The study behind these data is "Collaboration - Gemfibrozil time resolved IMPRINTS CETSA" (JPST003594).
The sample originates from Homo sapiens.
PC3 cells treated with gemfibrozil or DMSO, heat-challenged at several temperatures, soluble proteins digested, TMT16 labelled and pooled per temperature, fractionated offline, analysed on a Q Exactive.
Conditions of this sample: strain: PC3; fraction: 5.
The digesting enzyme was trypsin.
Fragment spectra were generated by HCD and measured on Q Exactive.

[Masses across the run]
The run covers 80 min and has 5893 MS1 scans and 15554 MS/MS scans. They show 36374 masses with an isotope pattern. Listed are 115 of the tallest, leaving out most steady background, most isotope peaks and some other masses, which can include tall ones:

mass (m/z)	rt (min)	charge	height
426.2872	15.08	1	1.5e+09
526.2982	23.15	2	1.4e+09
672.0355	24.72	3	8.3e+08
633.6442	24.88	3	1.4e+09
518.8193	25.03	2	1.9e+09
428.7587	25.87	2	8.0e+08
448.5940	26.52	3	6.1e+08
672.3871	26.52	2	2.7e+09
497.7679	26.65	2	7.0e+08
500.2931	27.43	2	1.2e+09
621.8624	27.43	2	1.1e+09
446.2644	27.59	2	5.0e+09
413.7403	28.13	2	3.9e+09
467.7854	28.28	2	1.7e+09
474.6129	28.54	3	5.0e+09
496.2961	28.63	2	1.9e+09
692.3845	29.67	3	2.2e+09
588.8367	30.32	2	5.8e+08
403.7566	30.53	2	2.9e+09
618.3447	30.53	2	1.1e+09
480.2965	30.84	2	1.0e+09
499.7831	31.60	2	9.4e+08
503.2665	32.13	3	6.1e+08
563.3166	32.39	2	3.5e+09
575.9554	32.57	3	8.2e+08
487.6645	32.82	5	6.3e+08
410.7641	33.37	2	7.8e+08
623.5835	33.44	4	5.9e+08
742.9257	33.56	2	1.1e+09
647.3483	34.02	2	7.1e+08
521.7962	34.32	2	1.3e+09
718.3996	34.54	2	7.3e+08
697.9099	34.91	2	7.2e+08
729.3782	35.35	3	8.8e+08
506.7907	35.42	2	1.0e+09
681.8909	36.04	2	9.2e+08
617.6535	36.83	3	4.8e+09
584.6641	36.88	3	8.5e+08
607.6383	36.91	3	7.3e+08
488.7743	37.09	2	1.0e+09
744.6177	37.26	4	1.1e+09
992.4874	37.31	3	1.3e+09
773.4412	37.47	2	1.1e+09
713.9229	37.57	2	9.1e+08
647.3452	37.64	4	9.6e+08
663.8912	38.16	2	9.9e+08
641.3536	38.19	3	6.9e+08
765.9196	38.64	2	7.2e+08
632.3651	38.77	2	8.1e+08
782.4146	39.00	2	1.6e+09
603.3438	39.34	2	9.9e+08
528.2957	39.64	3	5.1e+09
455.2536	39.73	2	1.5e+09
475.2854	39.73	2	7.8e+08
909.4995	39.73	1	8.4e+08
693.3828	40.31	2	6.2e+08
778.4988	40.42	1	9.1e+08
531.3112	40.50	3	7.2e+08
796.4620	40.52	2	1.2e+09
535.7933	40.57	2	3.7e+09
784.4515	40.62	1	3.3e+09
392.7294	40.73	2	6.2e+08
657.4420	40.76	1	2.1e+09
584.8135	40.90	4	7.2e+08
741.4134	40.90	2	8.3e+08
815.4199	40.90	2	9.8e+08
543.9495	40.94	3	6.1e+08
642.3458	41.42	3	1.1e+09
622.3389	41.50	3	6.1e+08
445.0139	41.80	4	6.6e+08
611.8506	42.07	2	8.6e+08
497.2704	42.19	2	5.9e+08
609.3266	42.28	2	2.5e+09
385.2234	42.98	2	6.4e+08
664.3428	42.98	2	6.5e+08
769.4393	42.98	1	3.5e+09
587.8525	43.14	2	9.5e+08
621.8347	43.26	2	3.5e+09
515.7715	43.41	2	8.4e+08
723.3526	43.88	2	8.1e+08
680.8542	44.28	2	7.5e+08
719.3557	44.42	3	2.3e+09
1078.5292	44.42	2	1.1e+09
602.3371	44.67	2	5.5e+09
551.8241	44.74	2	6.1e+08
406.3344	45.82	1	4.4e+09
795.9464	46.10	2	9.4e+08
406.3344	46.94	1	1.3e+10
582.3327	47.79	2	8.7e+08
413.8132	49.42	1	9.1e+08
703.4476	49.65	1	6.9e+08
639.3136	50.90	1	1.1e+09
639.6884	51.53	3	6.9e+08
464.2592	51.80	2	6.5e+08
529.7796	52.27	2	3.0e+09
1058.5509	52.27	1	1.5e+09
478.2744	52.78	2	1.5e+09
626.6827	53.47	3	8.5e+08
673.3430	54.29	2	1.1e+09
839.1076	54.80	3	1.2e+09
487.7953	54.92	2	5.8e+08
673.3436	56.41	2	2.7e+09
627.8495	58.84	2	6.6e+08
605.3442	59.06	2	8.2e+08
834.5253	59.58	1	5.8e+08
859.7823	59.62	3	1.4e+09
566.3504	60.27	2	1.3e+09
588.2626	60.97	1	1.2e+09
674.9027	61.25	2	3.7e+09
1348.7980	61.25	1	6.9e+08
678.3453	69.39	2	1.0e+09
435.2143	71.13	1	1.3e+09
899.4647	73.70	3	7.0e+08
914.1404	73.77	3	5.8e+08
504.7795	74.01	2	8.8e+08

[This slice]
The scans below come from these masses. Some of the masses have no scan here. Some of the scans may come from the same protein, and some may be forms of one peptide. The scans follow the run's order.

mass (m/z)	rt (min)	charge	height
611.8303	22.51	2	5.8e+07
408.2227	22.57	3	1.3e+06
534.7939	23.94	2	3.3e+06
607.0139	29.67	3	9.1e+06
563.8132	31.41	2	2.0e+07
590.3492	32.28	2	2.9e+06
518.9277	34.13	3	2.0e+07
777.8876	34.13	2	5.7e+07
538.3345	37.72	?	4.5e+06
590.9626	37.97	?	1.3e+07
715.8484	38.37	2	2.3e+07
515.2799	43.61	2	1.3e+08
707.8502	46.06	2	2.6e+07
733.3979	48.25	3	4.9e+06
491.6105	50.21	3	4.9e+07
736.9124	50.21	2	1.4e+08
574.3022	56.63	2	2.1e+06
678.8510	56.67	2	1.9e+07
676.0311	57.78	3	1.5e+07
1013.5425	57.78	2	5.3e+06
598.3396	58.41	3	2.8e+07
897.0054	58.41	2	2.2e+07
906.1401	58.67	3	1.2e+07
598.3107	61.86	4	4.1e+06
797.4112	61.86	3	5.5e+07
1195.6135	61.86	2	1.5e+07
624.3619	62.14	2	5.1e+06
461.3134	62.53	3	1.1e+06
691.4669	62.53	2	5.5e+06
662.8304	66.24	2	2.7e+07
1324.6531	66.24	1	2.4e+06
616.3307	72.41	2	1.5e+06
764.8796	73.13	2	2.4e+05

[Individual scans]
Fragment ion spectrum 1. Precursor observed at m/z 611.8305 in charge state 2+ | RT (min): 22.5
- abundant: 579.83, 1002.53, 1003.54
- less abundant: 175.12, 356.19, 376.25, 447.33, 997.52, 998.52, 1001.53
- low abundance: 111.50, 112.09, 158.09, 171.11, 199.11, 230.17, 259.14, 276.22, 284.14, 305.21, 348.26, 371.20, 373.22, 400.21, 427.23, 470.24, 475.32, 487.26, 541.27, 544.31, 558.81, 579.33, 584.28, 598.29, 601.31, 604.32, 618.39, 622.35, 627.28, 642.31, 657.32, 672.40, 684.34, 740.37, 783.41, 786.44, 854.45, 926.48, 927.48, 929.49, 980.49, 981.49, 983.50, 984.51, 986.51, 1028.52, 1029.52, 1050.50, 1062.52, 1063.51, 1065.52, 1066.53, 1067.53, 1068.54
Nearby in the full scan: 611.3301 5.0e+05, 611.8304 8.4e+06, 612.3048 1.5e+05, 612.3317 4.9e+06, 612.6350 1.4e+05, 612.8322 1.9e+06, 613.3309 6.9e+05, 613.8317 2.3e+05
Putative peptide: (tmtpro)-AVM(ox)NNPTR [0.99]
Source protein: Interleukin enhancer-binding factor 2 (ILF2, Q12905)
Annotated peaks: immonium R-NH3 112.09, y1-NH3 158.09, y1 175.12, y2-NH3 259.14, cleaved tag 305.21, a1 348.26, y3-NH3 356.19, y3 373.22, b1 376.25, a2 447.33, y4-NH3 470.24, b2 475.32, y4 487.26, precursor-CH4SO²⁺ 579.83, y5-NH3 584.28, y5 601.31, b3 622.35, b4-CH4SO 672.40, y6-CH4SO 684.34, y7-CH4SO 783.41, b5-CH4SO 786.44, b6-H2O 929.49

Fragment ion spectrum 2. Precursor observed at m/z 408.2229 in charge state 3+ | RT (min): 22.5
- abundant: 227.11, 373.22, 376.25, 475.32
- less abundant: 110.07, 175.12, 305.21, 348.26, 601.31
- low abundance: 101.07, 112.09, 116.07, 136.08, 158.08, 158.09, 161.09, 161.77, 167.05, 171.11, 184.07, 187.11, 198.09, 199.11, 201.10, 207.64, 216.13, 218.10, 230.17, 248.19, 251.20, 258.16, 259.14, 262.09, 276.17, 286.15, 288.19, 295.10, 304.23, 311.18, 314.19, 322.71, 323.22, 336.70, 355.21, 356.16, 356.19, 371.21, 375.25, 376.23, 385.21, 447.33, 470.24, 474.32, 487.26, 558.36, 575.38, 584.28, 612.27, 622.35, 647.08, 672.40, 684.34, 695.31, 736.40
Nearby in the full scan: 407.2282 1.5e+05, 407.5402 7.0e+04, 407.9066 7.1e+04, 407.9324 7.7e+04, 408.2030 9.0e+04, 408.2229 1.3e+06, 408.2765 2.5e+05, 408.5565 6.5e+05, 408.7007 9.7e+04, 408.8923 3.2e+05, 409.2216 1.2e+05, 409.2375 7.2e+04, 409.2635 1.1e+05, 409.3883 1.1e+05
The same neutral mass as scan 1, in a different charge state and at about the same time. Shared peaks include that scan's b1, b2, b3, y1, y3, y4 and y5.
Putative peptide: (tmtpro)-AVM(ox)NNPTR [0.99]
Source protein: Interleukin enhancer-binding factor 2 (ILF2, Q12905)
Annotated peaks: immonium R-NH3 112.09, y1-NH3 158.09, internal-PT-CO 171.11, y1 175.12, y3²⁺ 187.11, internal-PT 199.11, y2-H2O 258.16, y2-NH3 259.14, internal-M(ox)N 262.09, y2 276.17, cleaved tag 305.21, a1 348.26, y3-H2O 355.21, y3-NH3 356.19, y3 373.22, b1 376.25, a2 447.33, y4-NH3 470.24, b2 475.32, y4 487.26, b3-CH4SO 558.36, y5-NH3 584.28, y5 601.31, b3 622.35, b4-CH4SO 672.40, y6-CH4SO 684.34, b4 736.40

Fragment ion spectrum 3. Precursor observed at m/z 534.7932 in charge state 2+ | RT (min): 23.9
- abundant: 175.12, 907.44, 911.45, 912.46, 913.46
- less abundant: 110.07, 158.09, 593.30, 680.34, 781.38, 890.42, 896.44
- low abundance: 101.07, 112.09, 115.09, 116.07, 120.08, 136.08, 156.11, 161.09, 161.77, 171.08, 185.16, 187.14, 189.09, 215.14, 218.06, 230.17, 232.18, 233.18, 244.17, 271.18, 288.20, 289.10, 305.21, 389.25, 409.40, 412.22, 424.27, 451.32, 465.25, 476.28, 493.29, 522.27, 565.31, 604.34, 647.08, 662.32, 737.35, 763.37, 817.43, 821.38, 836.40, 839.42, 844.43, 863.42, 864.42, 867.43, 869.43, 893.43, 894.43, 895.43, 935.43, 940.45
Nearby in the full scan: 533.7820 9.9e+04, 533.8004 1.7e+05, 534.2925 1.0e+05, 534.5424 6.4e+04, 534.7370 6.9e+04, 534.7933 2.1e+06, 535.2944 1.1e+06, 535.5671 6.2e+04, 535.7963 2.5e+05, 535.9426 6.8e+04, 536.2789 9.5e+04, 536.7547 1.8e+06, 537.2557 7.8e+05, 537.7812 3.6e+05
Putative peptide: (tmtpro)-C(cam)GASTIR [0.99]
Source protein: T-complex protein 1 subunit gamma (CCT3, P49368)
Annotated peaks: immonium R-NH3 112.09, y1-NH3 158.09, y1 175.12, y2-NH3 271.18, y2 288.20, cleaved tag 305.21, y3 389.25, b1 465.25, y4 476.28, b2 522.27, a3 565.31, b3 593.30, y6 604.34, b4-H2O 662.32, b4 680.34, b5-H2O 763.37, b5 781.38

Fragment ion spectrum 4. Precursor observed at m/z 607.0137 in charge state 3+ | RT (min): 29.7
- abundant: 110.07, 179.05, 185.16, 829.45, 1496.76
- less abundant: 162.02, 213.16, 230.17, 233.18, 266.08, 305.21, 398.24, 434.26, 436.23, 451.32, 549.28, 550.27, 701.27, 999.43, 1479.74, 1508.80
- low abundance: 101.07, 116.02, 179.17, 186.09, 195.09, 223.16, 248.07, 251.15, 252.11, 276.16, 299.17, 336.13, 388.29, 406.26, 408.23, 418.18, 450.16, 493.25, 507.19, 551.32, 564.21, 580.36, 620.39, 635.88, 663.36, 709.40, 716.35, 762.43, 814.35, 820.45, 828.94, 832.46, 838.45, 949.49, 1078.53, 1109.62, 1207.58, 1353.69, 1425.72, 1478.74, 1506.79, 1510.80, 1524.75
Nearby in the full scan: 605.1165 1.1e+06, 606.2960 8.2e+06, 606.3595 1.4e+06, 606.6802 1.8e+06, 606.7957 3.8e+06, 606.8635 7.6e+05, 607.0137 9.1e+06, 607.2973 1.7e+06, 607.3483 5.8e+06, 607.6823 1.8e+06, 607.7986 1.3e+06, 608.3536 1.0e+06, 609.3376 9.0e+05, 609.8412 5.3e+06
Putative peptide: (tmtpro)-EDK(tmtpro)EEEK(tmtpro) [0.90]
Source protein: Heat shock protein HSP 90-alpha (HSP90AA1, P07900) (or a close relative)
Annotated peaks: cleaved tag 305.21, a1 406.26, b1 434.26, y1 451.32, b2 549.28, y2 580.36, y5²⁺ 635.88, y3 709.40, y4 838.45

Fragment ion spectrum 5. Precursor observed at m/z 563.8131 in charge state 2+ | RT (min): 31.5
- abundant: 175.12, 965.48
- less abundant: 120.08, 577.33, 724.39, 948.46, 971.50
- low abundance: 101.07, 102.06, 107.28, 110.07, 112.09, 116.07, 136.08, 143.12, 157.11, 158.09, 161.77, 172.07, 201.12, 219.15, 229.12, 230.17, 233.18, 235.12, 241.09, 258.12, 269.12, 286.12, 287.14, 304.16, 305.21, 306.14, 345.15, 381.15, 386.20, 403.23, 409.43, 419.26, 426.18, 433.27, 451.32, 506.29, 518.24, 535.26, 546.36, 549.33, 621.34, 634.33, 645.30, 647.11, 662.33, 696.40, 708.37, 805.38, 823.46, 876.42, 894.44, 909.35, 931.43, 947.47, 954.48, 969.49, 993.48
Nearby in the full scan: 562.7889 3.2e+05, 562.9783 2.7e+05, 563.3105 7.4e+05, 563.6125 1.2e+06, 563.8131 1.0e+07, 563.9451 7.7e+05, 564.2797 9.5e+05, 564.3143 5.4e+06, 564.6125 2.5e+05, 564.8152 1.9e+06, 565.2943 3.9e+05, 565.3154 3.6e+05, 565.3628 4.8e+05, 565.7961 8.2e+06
Putative peptide: (tmtpro)-NSAFVER [0.99]
Source protein: Heat shock protein HSP 90-alpha (HSP90AA1, P07900) (or a close relative)
Annotated peaks: immonium E 102.06, immonium R-NH3 112.09, immonium F 120.08, y1-H2O 157.11, y1-NH3 158.09, y1 175.12, y2-NH3 287.14, y2 304.16, cleaved tag 305.21, internal-SAF 306.14, y3-NH3 386.20, y3 403.23, b1 419.26, b2 506.29, a3 549.33, b3 577.33, y5 621.34, a4 696.40, y6 708.37, b4 724.39, b5 823.46

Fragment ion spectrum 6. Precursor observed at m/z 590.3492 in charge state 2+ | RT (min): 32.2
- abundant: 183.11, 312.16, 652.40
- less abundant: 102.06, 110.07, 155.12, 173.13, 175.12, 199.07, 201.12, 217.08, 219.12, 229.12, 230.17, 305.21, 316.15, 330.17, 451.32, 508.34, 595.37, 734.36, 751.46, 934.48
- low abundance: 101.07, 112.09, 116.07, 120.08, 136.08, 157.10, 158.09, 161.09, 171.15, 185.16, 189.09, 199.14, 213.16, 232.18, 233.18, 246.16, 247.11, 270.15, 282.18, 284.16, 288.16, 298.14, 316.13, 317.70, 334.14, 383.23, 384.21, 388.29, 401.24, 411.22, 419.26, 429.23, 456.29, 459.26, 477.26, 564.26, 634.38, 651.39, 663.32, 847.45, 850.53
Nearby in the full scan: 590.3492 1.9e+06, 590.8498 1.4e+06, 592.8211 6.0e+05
Putative peptide: LSEVVGSGK(tmtpro) [0.99]
Source protein: Lipoamide acyltransferase component of branched-chain alpha-keto acid dehydrogenase complex, mitochondrial (DBT, P11182)
Annotated peaks: immonium E 102.06, internal-VG 157.10, internal-VV-CO 171.15, a2 173.13, b2-H2O 183.11, internal-SE-CO 189.09, internal-SE-H2O 199.07, internal-VV 199.14, b2 201.12, internal-SE 217.08, internal-EV 229.12, internal-SEV-H2O 298.14, cleaved tag 305.21, b3-H2O 312.16, internal-SEV 316.15, y4-H2O²⁺ 317.70, b3 330.17, a4 401.24, b4-H2O 411.22, b4 429.23, y1 451.32, y2 508.34, y3 595.37, y4-H2O 634.38, y4 652.40, y5 751.46, y6 850.53

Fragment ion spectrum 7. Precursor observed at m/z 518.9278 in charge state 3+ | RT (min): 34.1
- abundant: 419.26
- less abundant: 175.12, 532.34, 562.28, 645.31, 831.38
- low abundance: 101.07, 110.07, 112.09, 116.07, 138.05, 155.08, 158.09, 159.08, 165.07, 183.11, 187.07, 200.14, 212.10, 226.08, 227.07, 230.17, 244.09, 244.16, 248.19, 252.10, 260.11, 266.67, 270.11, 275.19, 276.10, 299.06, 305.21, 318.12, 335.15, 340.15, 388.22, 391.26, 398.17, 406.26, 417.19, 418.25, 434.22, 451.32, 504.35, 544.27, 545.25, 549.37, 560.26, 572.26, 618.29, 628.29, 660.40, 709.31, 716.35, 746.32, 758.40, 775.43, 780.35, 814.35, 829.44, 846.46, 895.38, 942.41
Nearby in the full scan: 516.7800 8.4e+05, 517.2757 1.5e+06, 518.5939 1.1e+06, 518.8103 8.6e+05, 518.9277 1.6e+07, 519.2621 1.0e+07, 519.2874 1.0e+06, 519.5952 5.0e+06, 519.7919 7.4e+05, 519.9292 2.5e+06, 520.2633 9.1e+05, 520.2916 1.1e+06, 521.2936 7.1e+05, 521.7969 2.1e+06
Putative peptide: (tmtpro)-NLQDAM(ox)QVC(cam)R [0.99]
Source protein: T-complex protein 1 subunit gamma (CCT3, P49368)
Annotated peaks: immonium Q 101.07, immonium R-NH3 112.09, y1-NH3 158.09, internal-DA-CO 159.08, y1 175.12, internal-DA 187.07, internal-QD 244.09, internal-VC(cam) 260.11, internal-M(ox)Q 276.10, cleaved tag 305.21, y2-NH3 318.12, y2 335.15, a1 391.26, y3-NH3 417.19, b1 419.26, y3 434.22, a2 504.35, b2 532.34, y4-H2O 544.27, y4-NH3 545.25, y4 562.28, y5-CH4SO 645.31, b3 660.40, y5 709.31, y6-CH4SO 716.35, b4-NH3 758.40, b4 775.43, y6 780.35, b5-NH3 829.44, y7-CH4SO 831.38, b5 846.46, y7 895.38

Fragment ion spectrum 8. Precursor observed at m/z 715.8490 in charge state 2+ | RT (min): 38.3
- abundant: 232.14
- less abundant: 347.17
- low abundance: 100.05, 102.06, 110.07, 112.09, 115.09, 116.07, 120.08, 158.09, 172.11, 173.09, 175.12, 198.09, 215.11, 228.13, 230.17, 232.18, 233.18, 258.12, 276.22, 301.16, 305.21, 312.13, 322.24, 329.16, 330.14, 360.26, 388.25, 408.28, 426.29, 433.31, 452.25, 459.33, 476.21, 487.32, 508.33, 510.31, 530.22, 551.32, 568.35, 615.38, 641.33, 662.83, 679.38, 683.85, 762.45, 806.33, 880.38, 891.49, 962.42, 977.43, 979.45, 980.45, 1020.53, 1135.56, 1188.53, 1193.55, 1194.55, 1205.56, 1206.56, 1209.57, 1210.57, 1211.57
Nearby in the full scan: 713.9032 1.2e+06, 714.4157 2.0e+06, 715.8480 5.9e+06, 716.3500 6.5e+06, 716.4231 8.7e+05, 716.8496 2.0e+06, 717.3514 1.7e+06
Putative peptide: (tmtpro)-M(ox)VQFEEN(deam)GR [0.99]
Source protein: T-complex protein 1 subunit gamma (CCT3, P49368)
Annotated peaks: immonium E 102.06, immonium R-NH3 112.09, immonium F 120.08, y1-NH3 158.09, y1 175.12, y2-NH3 215.11, internal-VQ 228.13, y2 232.14, cleaved tag 305.21, y3-H2O 329.16, y3-NH3 330.14, y3 347.17, b1 452.25, y4 476.21, b2-CH4SO 487.32, b2 551.32, b3-CH4SO 615.38, b3 679.38, precursor-CH4SO²⁺ 683.85, b4-CH4SO 762.45, y7 880.38, b5-CH4SO 891.49, y8-NH3 962.42, y8 979.45, y8 13C 980.45, b6-CH4SO 1020.53, b7-CH4SO 1135.56

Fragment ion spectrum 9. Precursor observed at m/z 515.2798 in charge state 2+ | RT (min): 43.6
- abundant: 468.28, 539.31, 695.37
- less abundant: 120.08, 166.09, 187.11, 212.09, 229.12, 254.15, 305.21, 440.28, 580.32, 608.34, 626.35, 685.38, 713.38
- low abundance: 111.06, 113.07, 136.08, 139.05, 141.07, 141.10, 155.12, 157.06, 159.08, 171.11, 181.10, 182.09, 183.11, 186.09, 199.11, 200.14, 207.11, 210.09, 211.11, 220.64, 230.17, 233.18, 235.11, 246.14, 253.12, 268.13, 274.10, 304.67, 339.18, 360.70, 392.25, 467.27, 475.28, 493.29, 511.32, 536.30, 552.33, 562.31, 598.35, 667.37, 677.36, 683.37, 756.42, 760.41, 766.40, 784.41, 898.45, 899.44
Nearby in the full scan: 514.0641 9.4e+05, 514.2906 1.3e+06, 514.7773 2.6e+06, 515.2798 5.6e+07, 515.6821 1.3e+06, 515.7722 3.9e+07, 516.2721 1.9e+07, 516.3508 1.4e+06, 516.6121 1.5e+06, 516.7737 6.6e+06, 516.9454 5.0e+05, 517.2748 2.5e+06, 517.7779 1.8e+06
Putative peptide: (tmtpro)-YASSANL [0.98]
Source protein: Alpha-1-antiproteinase (SERPINA1, P34955, Bos taurus), a common contaminant
Annotated peaks: immonium Y 136.08, internal-AS-H2O 141.07, internal-AS 159.08, internal-AN 186.09, y2-NH3 229.12, y2 246.14, cleaved tag 305.21, a1 440.28, b1 468.28, a2 511.32, b2 539.31, a3 598.35, b3-H2O 608.34, b3 626.35, a4 685.38, b4-H2O 695.37, b4 713.38, a5 756.42, b5-H2O 766.40, b5 784.41, b6 898.45

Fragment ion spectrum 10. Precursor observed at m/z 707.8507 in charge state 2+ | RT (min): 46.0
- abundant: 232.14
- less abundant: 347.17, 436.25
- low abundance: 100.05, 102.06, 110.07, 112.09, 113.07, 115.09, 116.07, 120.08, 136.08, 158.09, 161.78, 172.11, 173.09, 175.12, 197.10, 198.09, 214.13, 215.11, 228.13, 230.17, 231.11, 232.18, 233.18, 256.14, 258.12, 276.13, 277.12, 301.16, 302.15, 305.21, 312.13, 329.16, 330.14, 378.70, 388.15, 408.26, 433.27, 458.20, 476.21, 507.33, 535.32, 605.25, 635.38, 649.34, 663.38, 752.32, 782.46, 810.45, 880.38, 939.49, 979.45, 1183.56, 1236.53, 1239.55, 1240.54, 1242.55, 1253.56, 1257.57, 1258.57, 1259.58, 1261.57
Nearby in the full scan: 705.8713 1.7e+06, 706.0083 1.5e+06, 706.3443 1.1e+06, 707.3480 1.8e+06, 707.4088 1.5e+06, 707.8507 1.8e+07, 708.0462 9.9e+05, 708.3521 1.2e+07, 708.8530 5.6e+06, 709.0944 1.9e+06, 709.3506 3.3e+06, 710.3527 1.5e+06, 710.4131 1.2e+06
Against scan 8, the neutral mass is about 16.00 Da lighter. Recurring here: that scan's y1, y2, y3, y4, y7 and y8. Moved by the same mass: that scan's b1 to 436.25, b2 to 535.32, b3 to 663.38.
Putative peptide: (tmtpro)-MVQFEEN(deam)GR [0.99]
Source protein: T-complex protein 1 subunit gamma (CCT3, P49368)
Annotated peaks: immonium E 102.06, immonium R-NH3 112.09, immonium F 120.08, y1-NH3 158.09, y1 175.12, y2-H2O 214.13, y2-NH3 215.11, internal-VQ 228.13, y2 232.14, internal-QF 276.13, internal-FE 277.12, cleaved tag 305.21, y3-H2O 329.16, y3-NH3 330.14, y3 347.17, a1 408.26, b1 436.25, y4-H2O 458.20, y4 476.21, a2 507.33, b2 535.32, y5 605.25, a3 635.38, b3 663.38, y6 752.32, a4 782.46, b4 810.45, y7 880.38, b5 939.49, y8 979.45, b7 1183.56

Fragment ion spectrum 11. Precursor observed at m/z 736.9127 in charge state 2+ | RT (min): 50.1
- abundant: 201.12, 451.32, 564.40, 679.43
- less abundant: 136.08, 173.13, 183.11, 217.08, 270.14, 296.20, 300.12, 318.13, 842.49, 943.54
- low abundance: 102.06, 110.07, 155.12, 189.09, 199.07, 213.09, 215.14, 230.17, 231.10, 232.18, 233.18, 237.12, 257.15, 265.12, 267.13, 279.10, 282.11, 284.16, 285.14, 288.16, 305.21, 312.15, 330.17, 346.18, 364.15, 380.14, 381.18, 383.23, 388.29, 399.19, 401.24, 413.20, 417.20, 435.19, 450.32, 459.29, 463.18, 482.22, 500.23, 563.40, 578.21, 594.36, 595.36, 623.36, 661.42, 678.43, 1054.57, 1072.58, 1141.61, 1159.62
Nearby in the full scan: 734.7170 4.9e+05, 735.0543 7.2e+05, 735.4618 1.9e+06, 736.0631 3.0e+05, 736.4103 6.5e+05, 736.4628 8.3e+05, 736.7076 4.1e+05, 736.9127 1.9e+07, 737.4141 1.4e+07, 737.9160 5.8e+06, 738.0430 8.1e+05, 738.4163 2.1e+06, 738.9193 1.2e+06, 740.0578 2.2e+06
Putative peptide: LSISETYDLK(tmtpro) [0.99]
Source protein: Alpha-1-antiproteinase (SERPINA1, P34955, Bos taurus), a common contaminant
Annotated peaks: immonium E 102.06, immonium Y 136.08, a2 173.13, b2-H2O 183.11, internal-SE-CO 189.09, internal-SE-H2O 199.07, b2 201.12, internal-ET-H2O 213.09, internal-SE 217.08, internal-ET 231.10, internal-TY-CO 237.12, internal-TY 265.12, internal-SIS-H2O 270.14, internal-YD 279.10, internal-SIS 288.16, b3-H2O 296.20, internal-SET-H2O 300.12, cleaved tag 305.21, internal-ISE-H2O 312.15, internal-SET 318.13, internal-ISE 330.17, internal-TYD 380.14, b4-H2O 383.23, b4 401.24, internal-SISE 417.20, y1 451.32, y2 564.40, y3-H2O 661.42, y3 679.43, y4 842.49, y5 943.54, y6-H2O 1054.57, y6 1072.58, y7-H2O 1141.61, y7 1159.62

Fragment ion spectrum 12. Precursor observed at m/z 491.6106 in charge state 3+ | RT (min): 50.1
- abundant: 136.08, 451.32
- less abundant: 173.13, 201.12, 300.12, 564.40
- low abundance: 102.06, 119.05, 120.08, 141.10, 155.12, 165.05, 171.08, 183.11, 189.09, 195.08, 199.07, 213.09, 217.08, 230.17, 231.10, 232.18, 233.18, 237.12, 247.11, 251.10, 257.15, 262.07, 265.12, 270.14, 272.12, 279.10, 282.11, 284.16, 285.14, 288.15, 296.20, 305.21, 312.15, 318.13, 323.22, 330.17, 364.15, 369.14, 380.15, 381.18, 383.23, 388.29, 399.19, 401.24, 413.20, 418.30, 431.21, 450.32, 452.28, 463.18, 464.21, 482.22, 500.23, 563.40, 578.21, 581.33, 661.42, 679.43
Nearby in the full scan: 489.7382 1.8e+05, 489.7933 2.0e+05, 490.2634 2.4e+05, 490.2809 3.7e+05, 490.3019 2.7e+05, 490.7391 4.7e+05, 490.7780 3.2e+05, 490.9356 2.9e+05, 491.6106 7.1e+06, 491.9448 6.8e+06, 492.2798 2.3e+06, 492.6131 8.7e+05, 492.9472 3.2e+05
The same neutral mass as scan 11, in a different charge state and at about the same time. The peaks in common include that scan's b2, b4, y1, y2 and y3.
Putative peptide: LSISETYDLK(tmtpro) [0.99]
Source protein: Alpha-1-antiproteinase (SERPINA1, P34955, Bos taurus), a common contaminant
Annotated peaks: immonium E 102.06, immonium Y 136.08, a2 173.13, b2-H2O 183.11, internal-SE-CO 189.09, internal-SE-H2O 199.07, b2 201.12, internal-ET-H2O 213.09, internal-SE 217.08, internal-ET 231.10, internal-TY-CO 237.12, internal-TY-H2O 247.11, internal-YD-CO 251.10, internal-TY 265.12, internal-SIS-H2O 270.14, internal-YD 279.10, internal-SIS 288.15, b3-H2O 296.20, internal-SET-H2O 300.12, cleaved tag 305.21, internal-ISE-H2O 312.15, internal-SET 318.13, internal-ISE 330.17, internal-TYD 380.15, b4-H2O 383.23, b4 401.24, internal-ISET 431.21, y1 451.32, y2 564.40, y3-H2O 661.42, y3 679.43

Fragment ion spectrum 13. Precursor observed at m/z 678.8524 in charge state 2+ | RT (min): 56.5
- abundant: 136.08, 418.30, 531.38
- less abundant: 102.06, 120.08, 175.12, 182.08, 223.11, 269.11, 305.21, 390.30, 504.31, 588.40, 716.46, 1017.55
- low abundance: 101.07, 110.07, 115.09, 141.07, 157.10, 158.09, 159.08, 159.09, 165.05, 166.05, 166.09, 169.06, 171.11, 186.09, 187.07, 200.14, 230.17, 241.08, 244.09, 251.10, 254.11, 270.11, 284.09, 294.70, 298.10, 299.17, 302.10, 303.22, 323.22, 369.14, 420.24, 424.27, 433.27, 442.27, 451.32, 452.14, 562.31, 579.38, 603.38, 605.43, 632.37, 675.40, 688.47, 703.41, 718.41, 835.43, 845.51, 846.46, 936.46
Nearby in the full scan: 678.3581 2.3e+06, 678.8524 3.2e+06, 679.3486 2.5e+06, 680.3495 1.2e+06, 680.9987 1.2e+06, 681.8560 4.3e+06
Putative peptide: (tmtpro)-ILGQEGDASY [0.99]
Source protein: Interleukin enhancer-binding factor 2 (ILF2, Q12905)
Annotated peaks: immonium Q 101.07, immonium E 102.06, immonium Y 136.08, internal-AS-H2O 141.07, internal-GQ-CO 158.09, internal-AS 159.08, internal-EG-H2O 169.06, internal-LG 171.11, y1 182.08, internal-GQ 186.09, internal-EG 187.07, internal-GDA 244.09, y2-H2O 251.10, y2 269.11, internal-EGD-H2O 284.09, internal-LGQ 299.17, internal-EGD 302.10, cleaved tag 305.21, a1 390.30, b1 418.30, b2 531.38, b3 588.40, a4 688.47, b4 716.46, b5 845.51, b7 1017.55

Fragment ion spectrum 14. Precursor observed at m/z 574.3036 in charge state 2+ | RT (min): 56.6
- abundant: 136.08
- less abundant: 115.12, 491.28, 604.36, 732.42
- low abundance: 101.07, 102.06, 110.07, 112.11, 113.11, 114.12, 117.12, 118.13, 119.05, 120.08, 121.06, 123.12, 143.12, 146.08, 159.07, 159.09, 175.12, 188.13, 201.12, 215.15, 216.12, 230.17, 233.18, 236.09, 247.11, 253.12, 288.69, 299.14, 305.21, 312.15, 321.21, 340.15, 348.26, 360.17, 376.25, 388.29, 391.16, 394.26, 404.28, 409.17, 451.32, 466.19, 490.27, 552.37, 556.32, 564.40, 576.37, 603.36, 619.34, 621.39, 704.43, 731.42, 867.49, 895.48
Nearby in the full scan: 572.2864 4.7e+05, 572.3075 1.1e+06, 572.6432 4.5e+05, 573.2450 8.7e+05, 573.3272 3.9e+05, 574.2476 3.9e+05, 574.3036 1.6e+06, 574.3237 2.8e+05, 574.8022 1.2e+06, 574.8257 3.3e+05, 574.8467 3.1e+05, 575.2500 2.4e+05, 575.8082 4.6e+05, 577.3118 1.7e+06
Putative peptide: (tmtpro)-AN(deam)LQYYA [0.95]
Source protein: 26S proteasome regulatory subunit 6A (PSMC3, P17980)
Annotated peaks: immonium Q 101.07, immonium Y 136.08, y2 253.12, cleaved tag 305.21, a1 348.26, b1 376.25, b2 491.28, a3 576.37, b3 604.36, a4 704.43, b4 732.42, a5 867.49, b5 895.48

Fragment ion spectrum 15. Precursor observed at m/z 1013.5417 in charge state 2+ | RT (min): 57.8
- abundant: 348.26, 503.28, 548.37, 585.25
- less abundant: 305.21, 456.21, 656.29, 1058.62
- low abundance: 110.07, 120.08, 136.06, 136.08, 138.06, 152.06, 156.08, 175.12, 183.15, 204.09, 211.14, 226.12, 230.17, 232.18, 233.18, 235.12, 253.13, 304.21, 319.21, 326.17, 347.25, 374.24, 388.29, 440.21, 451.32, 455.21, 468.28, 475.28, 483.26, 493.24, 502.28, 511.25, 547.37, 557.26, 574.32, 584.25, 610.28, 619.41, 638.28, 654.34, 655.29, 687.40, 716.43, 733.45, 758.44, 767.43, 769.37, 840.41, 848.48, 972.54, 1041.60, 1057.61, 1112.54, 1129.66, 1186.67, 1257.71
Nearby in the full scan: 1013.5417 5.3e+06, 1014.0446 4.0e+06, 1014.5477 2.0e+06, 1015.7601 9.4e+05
Putative peptide: (tmtpro)-C(triox)EALAGAPLDNAPK(tmtpro) [0.90]
Source protein: Large ribosomal subunit protein bL12m (MRPL12, P52815)
Annotated peaks: internal-PL-CO 183.15, internal-PL 211.14, internal-GAP 226.12, cleaved tag 305.21, internal-PLD 326.17, internal-PLDN 440.21, y1 451.32, b1 456.21, internal-PLDNA 511.25, y2 548.37, a2 557.26, b2 585.25, y3 619.41, b3-H2O 638.28, b3 656.29, y4-NH3 716.43, y4 733.45, b4 769.37, b5 840.41, y5 848.48, y7-NH3 1041.60, y7 1058.62, y8 1129.66, y9 1186.67, y10 1257.71

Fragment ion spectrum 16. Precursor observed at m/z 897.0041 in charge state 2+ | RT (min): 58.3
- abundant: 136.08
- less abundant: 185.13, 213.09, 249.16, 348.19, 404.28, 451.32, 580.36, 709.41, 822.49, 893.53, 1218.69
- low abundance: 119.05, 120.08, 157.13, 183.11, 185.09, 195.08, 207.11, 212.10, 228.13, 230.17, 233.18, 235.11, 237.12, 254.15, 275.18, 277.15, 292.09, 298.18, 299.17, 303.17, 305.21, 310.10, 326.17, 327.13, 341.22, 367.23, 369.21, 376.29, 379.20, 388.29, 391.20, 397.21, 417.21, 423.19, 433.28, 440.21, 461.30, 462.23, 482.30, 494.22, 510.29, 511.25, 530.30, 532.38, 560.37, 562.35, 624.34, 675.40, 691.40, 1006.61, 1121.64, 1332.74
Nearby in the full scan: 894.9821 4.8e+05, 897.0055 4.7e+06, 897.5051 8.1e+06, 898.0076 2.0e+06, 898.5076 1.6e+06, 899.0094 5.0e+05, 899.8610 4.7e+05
Putative peptide: LAYINPDLALEEK(tmtpro) [0.99]
Source protein: Stress-induced-phosphoprotein 1 (STIP1, P31948)
Annotated peaks: immonium Y 136.08, a2 157.13, internal-PD-CO 185.09, b2 185.13, internal-AY-CO 207.11, internal-NP 212.10, internal-PD 213.09, internal-IN 228.13, internal-AY 235.11, internal-YI-CO 249.16, internal-YI 277.15, cleaved tag 305.21, internal-PDL 326.17, internal-NPD 327.13, b3 348.19, internal-YIN 391.20, internal-PDLA 397.21, internal-INPD 440.21, y1 451.32, internal-AYIN 462.23, internal-PDLAL 510.29, y2-H2O 562.35, y2 580.36, y3-H2O 691.40, y3 709.41, y4 822.49, y5 893.53, y6 1006.61, y7 1121.64, y8 1218.69, y9 1332.74

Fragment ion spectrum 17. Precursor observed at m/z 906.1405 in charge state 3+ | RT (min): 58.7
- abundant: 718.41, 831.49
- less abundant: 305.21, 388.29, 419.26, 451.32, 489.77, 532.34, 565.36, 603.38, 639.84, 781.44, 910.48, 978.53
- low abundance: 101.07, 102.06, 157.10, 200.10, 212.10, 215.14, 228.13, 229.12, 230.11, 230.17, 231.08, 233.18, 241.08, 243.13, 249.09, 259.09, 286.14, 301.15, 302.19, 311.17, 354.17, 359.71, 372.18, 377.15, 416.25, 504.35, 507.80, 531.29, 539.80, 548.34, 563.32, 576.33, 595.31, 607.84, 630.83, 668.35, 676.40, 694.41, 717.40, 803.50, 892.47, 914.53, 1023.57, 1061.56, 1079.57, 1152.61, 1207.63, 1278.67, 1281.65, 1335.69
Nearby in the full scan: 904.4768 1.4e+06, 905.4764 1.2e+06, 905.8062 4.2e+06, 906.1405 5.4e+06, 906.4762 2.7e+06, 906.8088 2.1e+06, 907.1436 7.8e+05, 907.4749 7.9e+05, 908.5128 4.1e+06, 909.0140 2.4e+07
Putative peptide: (tmtpro)-NIADLM(ox)TQAGVEELESENK(tmtpro) at M+1 [0.99]
Source protein: Heat shock factor-binding protein 1 (HSBP1, O75506)
Annotated peaks: immonium Q 101.07, immonium E 102.06, internal-GV 157.10, internal-QA 200.10, internal-TQ-H2O 212.10, internal-EL-CO 215.14, internal-AGV 228.13, internal-DL 229.12, internal-TQ 230.11, internal-M(ox)T-H2O 231.08, internal-EE-H2O 241.08, internal-EL 243.13, internal-M(ox)T 249.09, internal-EE 259.09, internal-GVE 286.14, internal-TQA 301.15, cleaved tag 305.21, internal-EEL-H2O 354.17, internal-EEL 372.18, internal-M(ox)TQ 377.15, b1 419.26, y1 451.32, a2 504.35, b2 532.34, y2-NH3 548.34, y2 565.36, b3 603.38, y3-H2O 676.40, y3 694.41, b4 718.41, y4 781.44, a5 803.50, b5 831.49, y5-H2O 892.47, y5 910.48, b6-CH4SO 914.53, b6 978.53, y6 1023.57, b7-H2O 1061.56, b7 1079.57, y7 1152.61, b8 1207.63, b9 1278.67, y8 1281.65, b10 1335.69

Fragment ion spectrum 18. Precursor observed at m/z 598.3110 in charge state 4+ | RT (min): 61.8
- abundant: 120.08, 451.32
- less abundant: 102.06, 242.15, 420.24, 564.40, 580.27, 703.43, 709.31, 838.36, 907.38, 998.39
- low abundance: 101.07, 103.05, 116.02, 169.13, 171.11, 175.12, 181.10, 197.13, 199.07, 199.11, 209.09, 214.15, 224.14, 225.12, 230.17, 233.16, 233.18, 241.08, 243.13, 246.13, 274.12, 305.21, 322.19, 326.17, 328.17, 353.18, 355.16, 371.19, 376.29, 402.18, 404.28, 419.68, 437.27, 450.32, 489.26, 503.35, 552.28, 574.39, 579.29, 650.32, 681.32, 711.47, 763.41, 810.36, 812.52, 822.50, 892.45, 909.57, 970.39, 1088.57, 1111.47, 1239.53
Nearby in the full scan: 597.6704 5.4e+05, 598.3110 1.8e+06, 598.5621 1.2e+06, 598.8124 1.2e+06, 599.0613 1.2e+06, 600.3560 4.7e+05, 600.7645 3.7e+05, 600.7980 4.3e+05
Putative peptide: (tmtpro)-DC(cam)EEC(cam)IQLEPTFIK(tmtpro) [0.99]
Source protein: Stress-induced-phosphoprotein 1 (STIP1, P31948)
Annotated peaks: immonium Q 101.07, immonium E 102.06, immonium F 120.08, internal-PT-CO 171.11, internal-PT-H2O 181.10, internal-PT 199.11, internal-IQ-CO 214.15, internal-LE-H2O 225.12, internal-IQ 242.15, internal-LE 243.13, internal-C(cam)I-CO 246.13, internal-C(cam)I 274.12, cleaved tag 305.21, internal-QLE-H2O 353.18, internal-QLE 371.19, internal-C(cam)IQ 402.18, b1 420.24, y1 451.32, a2 552.28, y2 564.40, b2 580.27, a3 681.32, b3 709.31, y3 711.47, a4 810.36, y4 812.52, b4 838.36, y5 909.57, a5 970.39, b5 998.39, b6 1111.47, b7 1239.53

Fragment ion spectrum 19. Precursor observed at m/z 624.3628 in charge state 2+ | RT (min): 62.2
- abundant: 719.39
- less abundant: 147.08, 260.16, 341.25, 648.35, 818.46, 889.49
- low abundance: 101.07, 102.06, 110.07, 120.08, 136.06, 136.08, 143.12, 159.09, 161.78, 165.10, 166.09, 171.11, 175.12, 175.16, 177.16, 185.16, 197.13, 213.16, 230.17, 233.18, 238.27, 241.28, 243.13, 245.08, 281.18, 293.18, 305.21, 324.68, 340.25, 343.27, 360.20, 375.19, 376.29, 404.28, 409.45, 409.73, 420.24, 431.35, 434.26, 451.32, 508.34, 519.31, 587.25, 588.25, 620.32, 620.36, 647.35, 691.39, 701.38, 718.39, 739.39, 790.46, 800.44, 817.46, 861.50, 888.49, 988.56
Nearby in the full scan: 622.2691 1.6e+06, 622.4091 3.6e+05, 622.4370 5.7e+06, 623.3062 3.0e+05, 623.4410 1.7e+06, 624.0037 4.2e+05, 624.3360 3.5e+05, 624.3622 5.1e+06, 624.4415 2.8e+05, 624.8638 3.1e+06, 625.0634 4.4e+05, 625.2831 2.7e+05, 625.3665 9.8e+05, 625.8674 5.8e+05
Putative peptide: (tmtpro)-VDEAVAVLQ [0.99]
Source protein: Polyadenylate-binding protein 1 (PABPC1, P11940) (or a close relative)
Annotated peaks: immonium Q 101.07, immonium E 102.06, internal-AV-CO 143.12, y1 147.08, internal-AV 171.11, internal-VL-CO 185.16, internal-VL 213.16, y2-NH3 243.13, internal-DE 245.08, y2 260.16, cleaved tag 305.21, a1 376.29, b1 404.28, b2 519.31, a3 620.36, b3 648.35, a4 691.39, b4-H2O 701.38, b4 719.39, a5 790.46, b5-H2O 800.44, b5 818.46, a6 861.50, b6 889.49, b7 988.56

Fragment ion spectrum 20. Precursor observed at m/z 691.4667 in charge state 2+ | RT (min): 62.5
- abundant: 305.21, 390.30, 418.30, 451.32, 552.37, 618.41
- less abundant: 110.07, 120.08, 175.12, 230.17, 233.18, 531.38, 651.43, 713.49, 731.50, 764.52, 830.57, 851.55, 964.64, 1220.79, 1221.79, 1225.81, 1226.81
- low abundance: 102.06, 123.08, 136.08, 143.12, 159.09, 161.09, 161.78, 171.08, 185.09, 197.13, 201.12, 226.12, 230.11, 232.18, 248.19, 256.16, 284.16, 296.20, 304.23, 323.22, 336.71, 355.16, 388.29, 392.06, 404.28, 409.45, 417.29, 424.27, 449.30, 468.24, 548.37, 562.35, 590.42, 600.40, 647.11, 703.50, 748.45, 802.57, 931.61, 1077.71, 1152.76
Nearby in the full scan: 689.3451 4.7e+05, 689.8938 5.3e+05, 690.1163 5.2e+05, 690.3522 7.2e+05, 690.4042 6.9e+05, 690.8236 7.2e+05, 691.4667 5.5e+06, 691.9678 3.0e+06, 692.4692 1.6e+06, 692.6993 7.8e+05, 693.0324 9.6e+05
Putative peptide: (tmtpro)-ILSLVTK(tmtpro) [0.98]
Source protein: Interleukin enhancer-binding factor 2 (ILF2, Q12905) (or a close relative)
Annotated peaks: internal-LS 201.12, cleaved tag 305.21, a1 390.30, b1 418.30, y1 451.32, b2 531.38, y2 552.37, a3 590.42, b3-H2O 600.40, b3 618.41, y3 651.43, a4 703.50, b4-H2O 713.49, b4 731.50, y4 764.52, a5 802.57, b5 830.57, y5 851.55, b6 931.61, y6 964.64

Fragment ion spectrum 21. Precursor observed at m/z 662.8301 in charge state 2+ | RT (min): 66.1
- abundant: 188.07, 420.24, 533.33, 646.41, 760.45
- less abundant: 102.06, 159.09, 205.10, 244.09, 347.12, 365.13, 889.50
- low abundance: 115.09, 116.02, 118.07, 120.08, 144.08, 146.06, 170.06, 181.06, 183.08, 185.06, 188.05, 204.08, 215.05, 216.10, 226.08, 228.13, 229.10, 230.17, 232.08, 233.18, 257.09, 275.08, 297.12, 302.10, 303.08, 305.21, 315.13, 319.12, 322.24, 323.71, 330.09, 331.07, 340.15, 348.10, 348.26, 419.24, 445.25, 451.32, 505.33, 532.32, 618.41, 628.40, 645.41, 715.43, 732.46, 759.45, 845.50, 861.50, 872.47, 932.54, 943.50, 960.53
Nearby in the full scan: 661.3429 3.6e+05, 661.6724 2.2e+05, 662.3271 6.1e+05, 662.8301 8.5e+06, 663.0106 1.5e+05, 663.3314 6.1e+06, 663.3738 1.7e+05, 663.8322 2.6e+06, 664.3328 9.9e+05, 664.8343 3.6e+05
Putative peptide: (tmtpro)-DLINEAC(cam)W [0.99]
Source protein: Proliferating cell nuclear antigen (PCNA, P12004)
Annotated peaks: immonium E 102.06, immonium W 159.09, internal-AC(cam)-CO 204.08, y1 205.10, internal-NE-CO 216.10, internal-NE-H2O 226.08, internal-IN 228.13, internal-AC(cam) 232.08, internal-NE 244.09, internal-NEA-H2O 297.12, cleaved tag 305.21, internal-NEA 315.13, y2-H2O 347.12, y2 365.13, b1 420.24, a2 505.33, b2 533.33, a3 618.41, b3-H2O 628.40, b3 646.41, a4 732.46, b4 760.45, a5 861.50, b5-NH3 872.47, b5 889.50, a6 932.54, b6-NH3 943.50, b6 960.53

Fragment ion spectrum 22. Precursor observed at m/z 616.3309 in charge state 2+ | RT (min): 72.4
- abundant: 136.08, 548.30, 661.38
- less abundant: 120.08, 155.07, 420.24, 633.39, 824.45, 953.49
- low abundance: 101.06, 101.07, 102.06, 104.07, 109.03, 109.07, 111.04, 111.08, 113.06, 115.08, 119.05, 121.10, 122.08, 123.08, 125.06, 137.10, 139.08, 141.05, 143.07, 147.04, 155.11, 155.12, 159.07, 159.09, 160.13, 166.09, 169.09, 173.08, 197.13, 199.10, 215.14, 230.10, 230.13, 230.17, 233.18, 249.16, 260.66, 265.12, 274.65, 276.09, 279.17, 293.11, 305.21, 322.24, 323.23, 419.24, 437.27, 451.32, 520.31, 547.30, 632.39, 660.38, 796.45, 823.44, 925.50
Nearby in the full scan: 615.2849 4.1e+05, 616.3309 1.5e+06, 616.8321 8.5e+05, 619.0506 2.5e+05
Putative peptide: (tmtpro)-DQIYEIF [0.98]
Source protein: Eukaryotic initiation factor 4A-II (EIF4A2, Q14240)
Annotated peaks: immonium Q 101.07, immonium E 102.06, immonium F 120.08, immonium Y 136.08, y1 166.09, internal-YE-CO 265.12, y2 279.17, internal-YE 293.11, cleaved tag 305.21, b1 420.24, a2 520.31, b2 548.30, a3 633.39, b3 661.38, a4 796.45, b4 824.45, a5 925.50, b5 953.49

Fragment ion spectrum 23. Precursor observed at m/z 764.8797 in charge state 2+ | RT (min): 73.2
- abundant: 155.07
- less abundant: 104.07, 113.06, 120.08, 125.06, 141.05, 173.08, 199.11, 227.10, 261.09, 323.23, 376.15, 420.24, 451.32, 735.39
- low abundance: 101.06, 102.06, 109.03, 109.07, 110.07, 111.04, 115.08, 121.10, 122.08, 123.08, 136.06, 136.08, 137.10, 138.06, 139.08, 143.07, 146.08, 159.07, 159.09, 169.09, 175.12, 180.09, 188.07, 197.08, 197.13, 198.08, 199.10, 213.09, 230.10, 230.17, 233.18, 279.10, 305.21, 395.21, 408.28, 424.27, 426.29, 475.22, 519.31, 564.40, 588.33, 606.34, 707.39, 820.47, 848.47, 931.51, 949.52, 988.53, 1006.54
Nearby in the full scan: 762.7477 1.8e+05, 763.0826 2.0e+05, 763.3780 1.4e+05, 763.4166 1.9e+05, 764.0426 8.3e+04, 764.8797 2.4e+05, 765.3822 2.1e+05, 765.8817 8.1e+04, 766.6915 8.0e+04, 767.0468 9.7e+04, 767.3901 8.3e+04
Putative peptide: (tmtpro)-DVSELTGFPEM [0.99]
Source protein: Bifunctional purine biosynthesis protein ATIC (ATIC, P31939)
Annotated peaks: immonium E 102.06, immonium F 120.08, y2-H2O 261.09, y2 279.10, cleaved tag 305.21, y3 376.15, b1 420.24, b2 519.31, b3-H2O 588.33, b3 606.34, a4 707.39, b4 735.39, a5 820.47, b5 848.47, b6-H2O 931.51, b6 949.52, b7-H2O 988.53, b7 1006.54

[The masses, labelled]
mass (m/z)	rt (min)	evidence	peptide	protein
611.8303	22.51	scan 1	(tmtpro)-AVM(ox)NNPTR	ILF2
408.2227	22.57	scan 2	(tmtpro)-AVM(ox)NNPTR	ILF2
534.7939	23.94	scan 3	(tmtpro)-C(cam)GASTIR	CCT3
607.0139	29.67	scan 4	(tmtpro)-EDK(tmtpro)EEEK(tmtpro)	HSP90AA1 (or a close relative)
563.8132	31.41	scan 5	(tmtpro)-NSAFVER	HSP90AA1 (or a close relative)
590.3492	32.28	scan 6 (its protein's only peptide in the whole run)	LSEVVGSGK(tmtpro)	DBT (rests on one peptide)
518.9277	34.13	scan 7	(tmtpro)-NLQDAM(ox)QVC(cam)R	CCT3
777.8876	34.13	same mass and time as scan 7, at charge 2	(tmtpro)-NLQDAM(ox)QVC(cam)R	CCT3
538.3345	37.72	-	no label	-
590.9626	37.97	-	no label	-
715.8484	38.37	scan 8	(tmtpro)-M(ox)VQFEEN(deam)GR	CCT3
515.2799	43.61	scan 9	(tmtpro)-YASSANL	SERPINA1 of Bos taurus, a contaminant
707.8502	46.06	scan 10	(tmtpro)-MVQFEEN(deam)GR	CCT3
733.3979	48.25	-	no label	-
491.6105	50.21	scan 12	LSISETYDLK(tmtpro)	SERPINA1 of Bos taurus, a contaminant
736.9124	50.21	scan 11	LSISETYDLK(tmtpro)	SERPINA1 of Bos taurus, a contaminant
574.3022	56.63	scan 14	(tmtpro)-AN(deam)LQYYA	PSMC3
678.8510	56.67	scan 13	(tmtpro)-ILGQEGDASY	ILF2
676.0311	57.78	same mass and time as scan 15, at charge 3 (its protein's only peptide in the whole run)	(tmtpro)-C(triox)EALAGAPLDNAPK(tmtpro)	MRPL12 (rests on one peptide)
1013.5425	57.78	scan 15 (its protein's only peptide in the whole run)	(tmtpro)-C(triox)EALAGAPLDNAPK(tmtpro)	MRPL12 (rests on one peptide)
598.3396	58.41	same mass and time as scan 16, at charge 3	LAYINPDLALEEK(tmtpro)	STIP1
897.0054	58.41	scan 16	LAYINPDLALEEK(tmtpro)	STIP1
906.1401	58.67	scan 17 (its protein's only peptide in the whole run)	(tmtpro)-NIADLM(ox)TQAGVEELESENK(tmtpro) at M+1	HSBP1 (rests on one peptide)
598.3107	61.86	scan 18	(tmtpro)-DC(cam)EEC(cam)IQLEPTFIK(tmtpro)	STIP1
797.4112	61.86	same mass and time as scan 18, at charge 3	(tmtpro)-DC(cam)EEC(cam)IQLEPTFIK(tmtpro)	STIP1
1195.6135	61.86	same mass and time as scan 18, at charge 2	(tmtpro)-DC(cam)EEC(cam)IQLEPTFIK(tmtpro)	STIP1
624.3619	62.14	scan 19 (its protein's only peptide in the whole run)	(tmtpro)-VDEAVAVLQ	PABPC1 (or a close relative) (rests on one peptide)
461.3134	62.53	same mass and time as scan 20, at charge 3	(tmtpro)-ILSLVTK(tmtpro)	ILF2 (or a close relative)
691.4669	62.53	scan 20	(tmtpro)-ILSLVTK(tmtpro)	ILF2 (or a close relative)
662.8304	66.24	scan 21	(tmtpro)-DLINEAC(cam)W	PCNA
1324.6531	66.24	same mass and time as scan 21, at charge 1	(tmtpro)-DLINEAC(cam)W	PCNA
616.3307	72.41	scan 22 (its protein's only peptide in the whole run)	(tmtpro)-DQIYEIF	EIF4A2 (rests on one peptide)
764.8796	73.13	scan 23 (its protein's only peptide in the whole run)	(tmtpro)-DVSELTGFPEM	ATIC (rests on one peptide)

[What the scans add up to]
- Scans 1, 2, 13 and 20: 3 peptides of Interleukin enhancer-binding factor 2 (ILF2, Q12905). These scans cover residues 74-80, 252-259 and 329-338 of its 390 residues. 1 of the peptides could also come from a close relative.
- Scans 3, 7, 8 and 10: 3 peptides of T-complex protein 1 subunit gamma (CCT3, P49368). These scans cover residues 182-190, 390-399 and 455-461 of its 545 residues.
- Scans 4 and 5: 2 peptides of Heat shock protein HSP 90-alpha (HSP90AA1, P07900). These scans cover residues 239-245 and 504-510 of its 732 residues. Each could also come from a close relative.
- Scans 9, 11 and 12: 2 peptides of Alpha-1-antiproteinase (SERPINA1, P34955, Bos taurus), a common contaminant. These scans cover residues 302-308 and 313-322 of its 416 residues.
- Scans 16 and 18: 2 peptides of Stress-induced-phosphoprotein 1 (STIP1, P31948). These scans cover residues 352-364 and 416-429 of its 543 residues.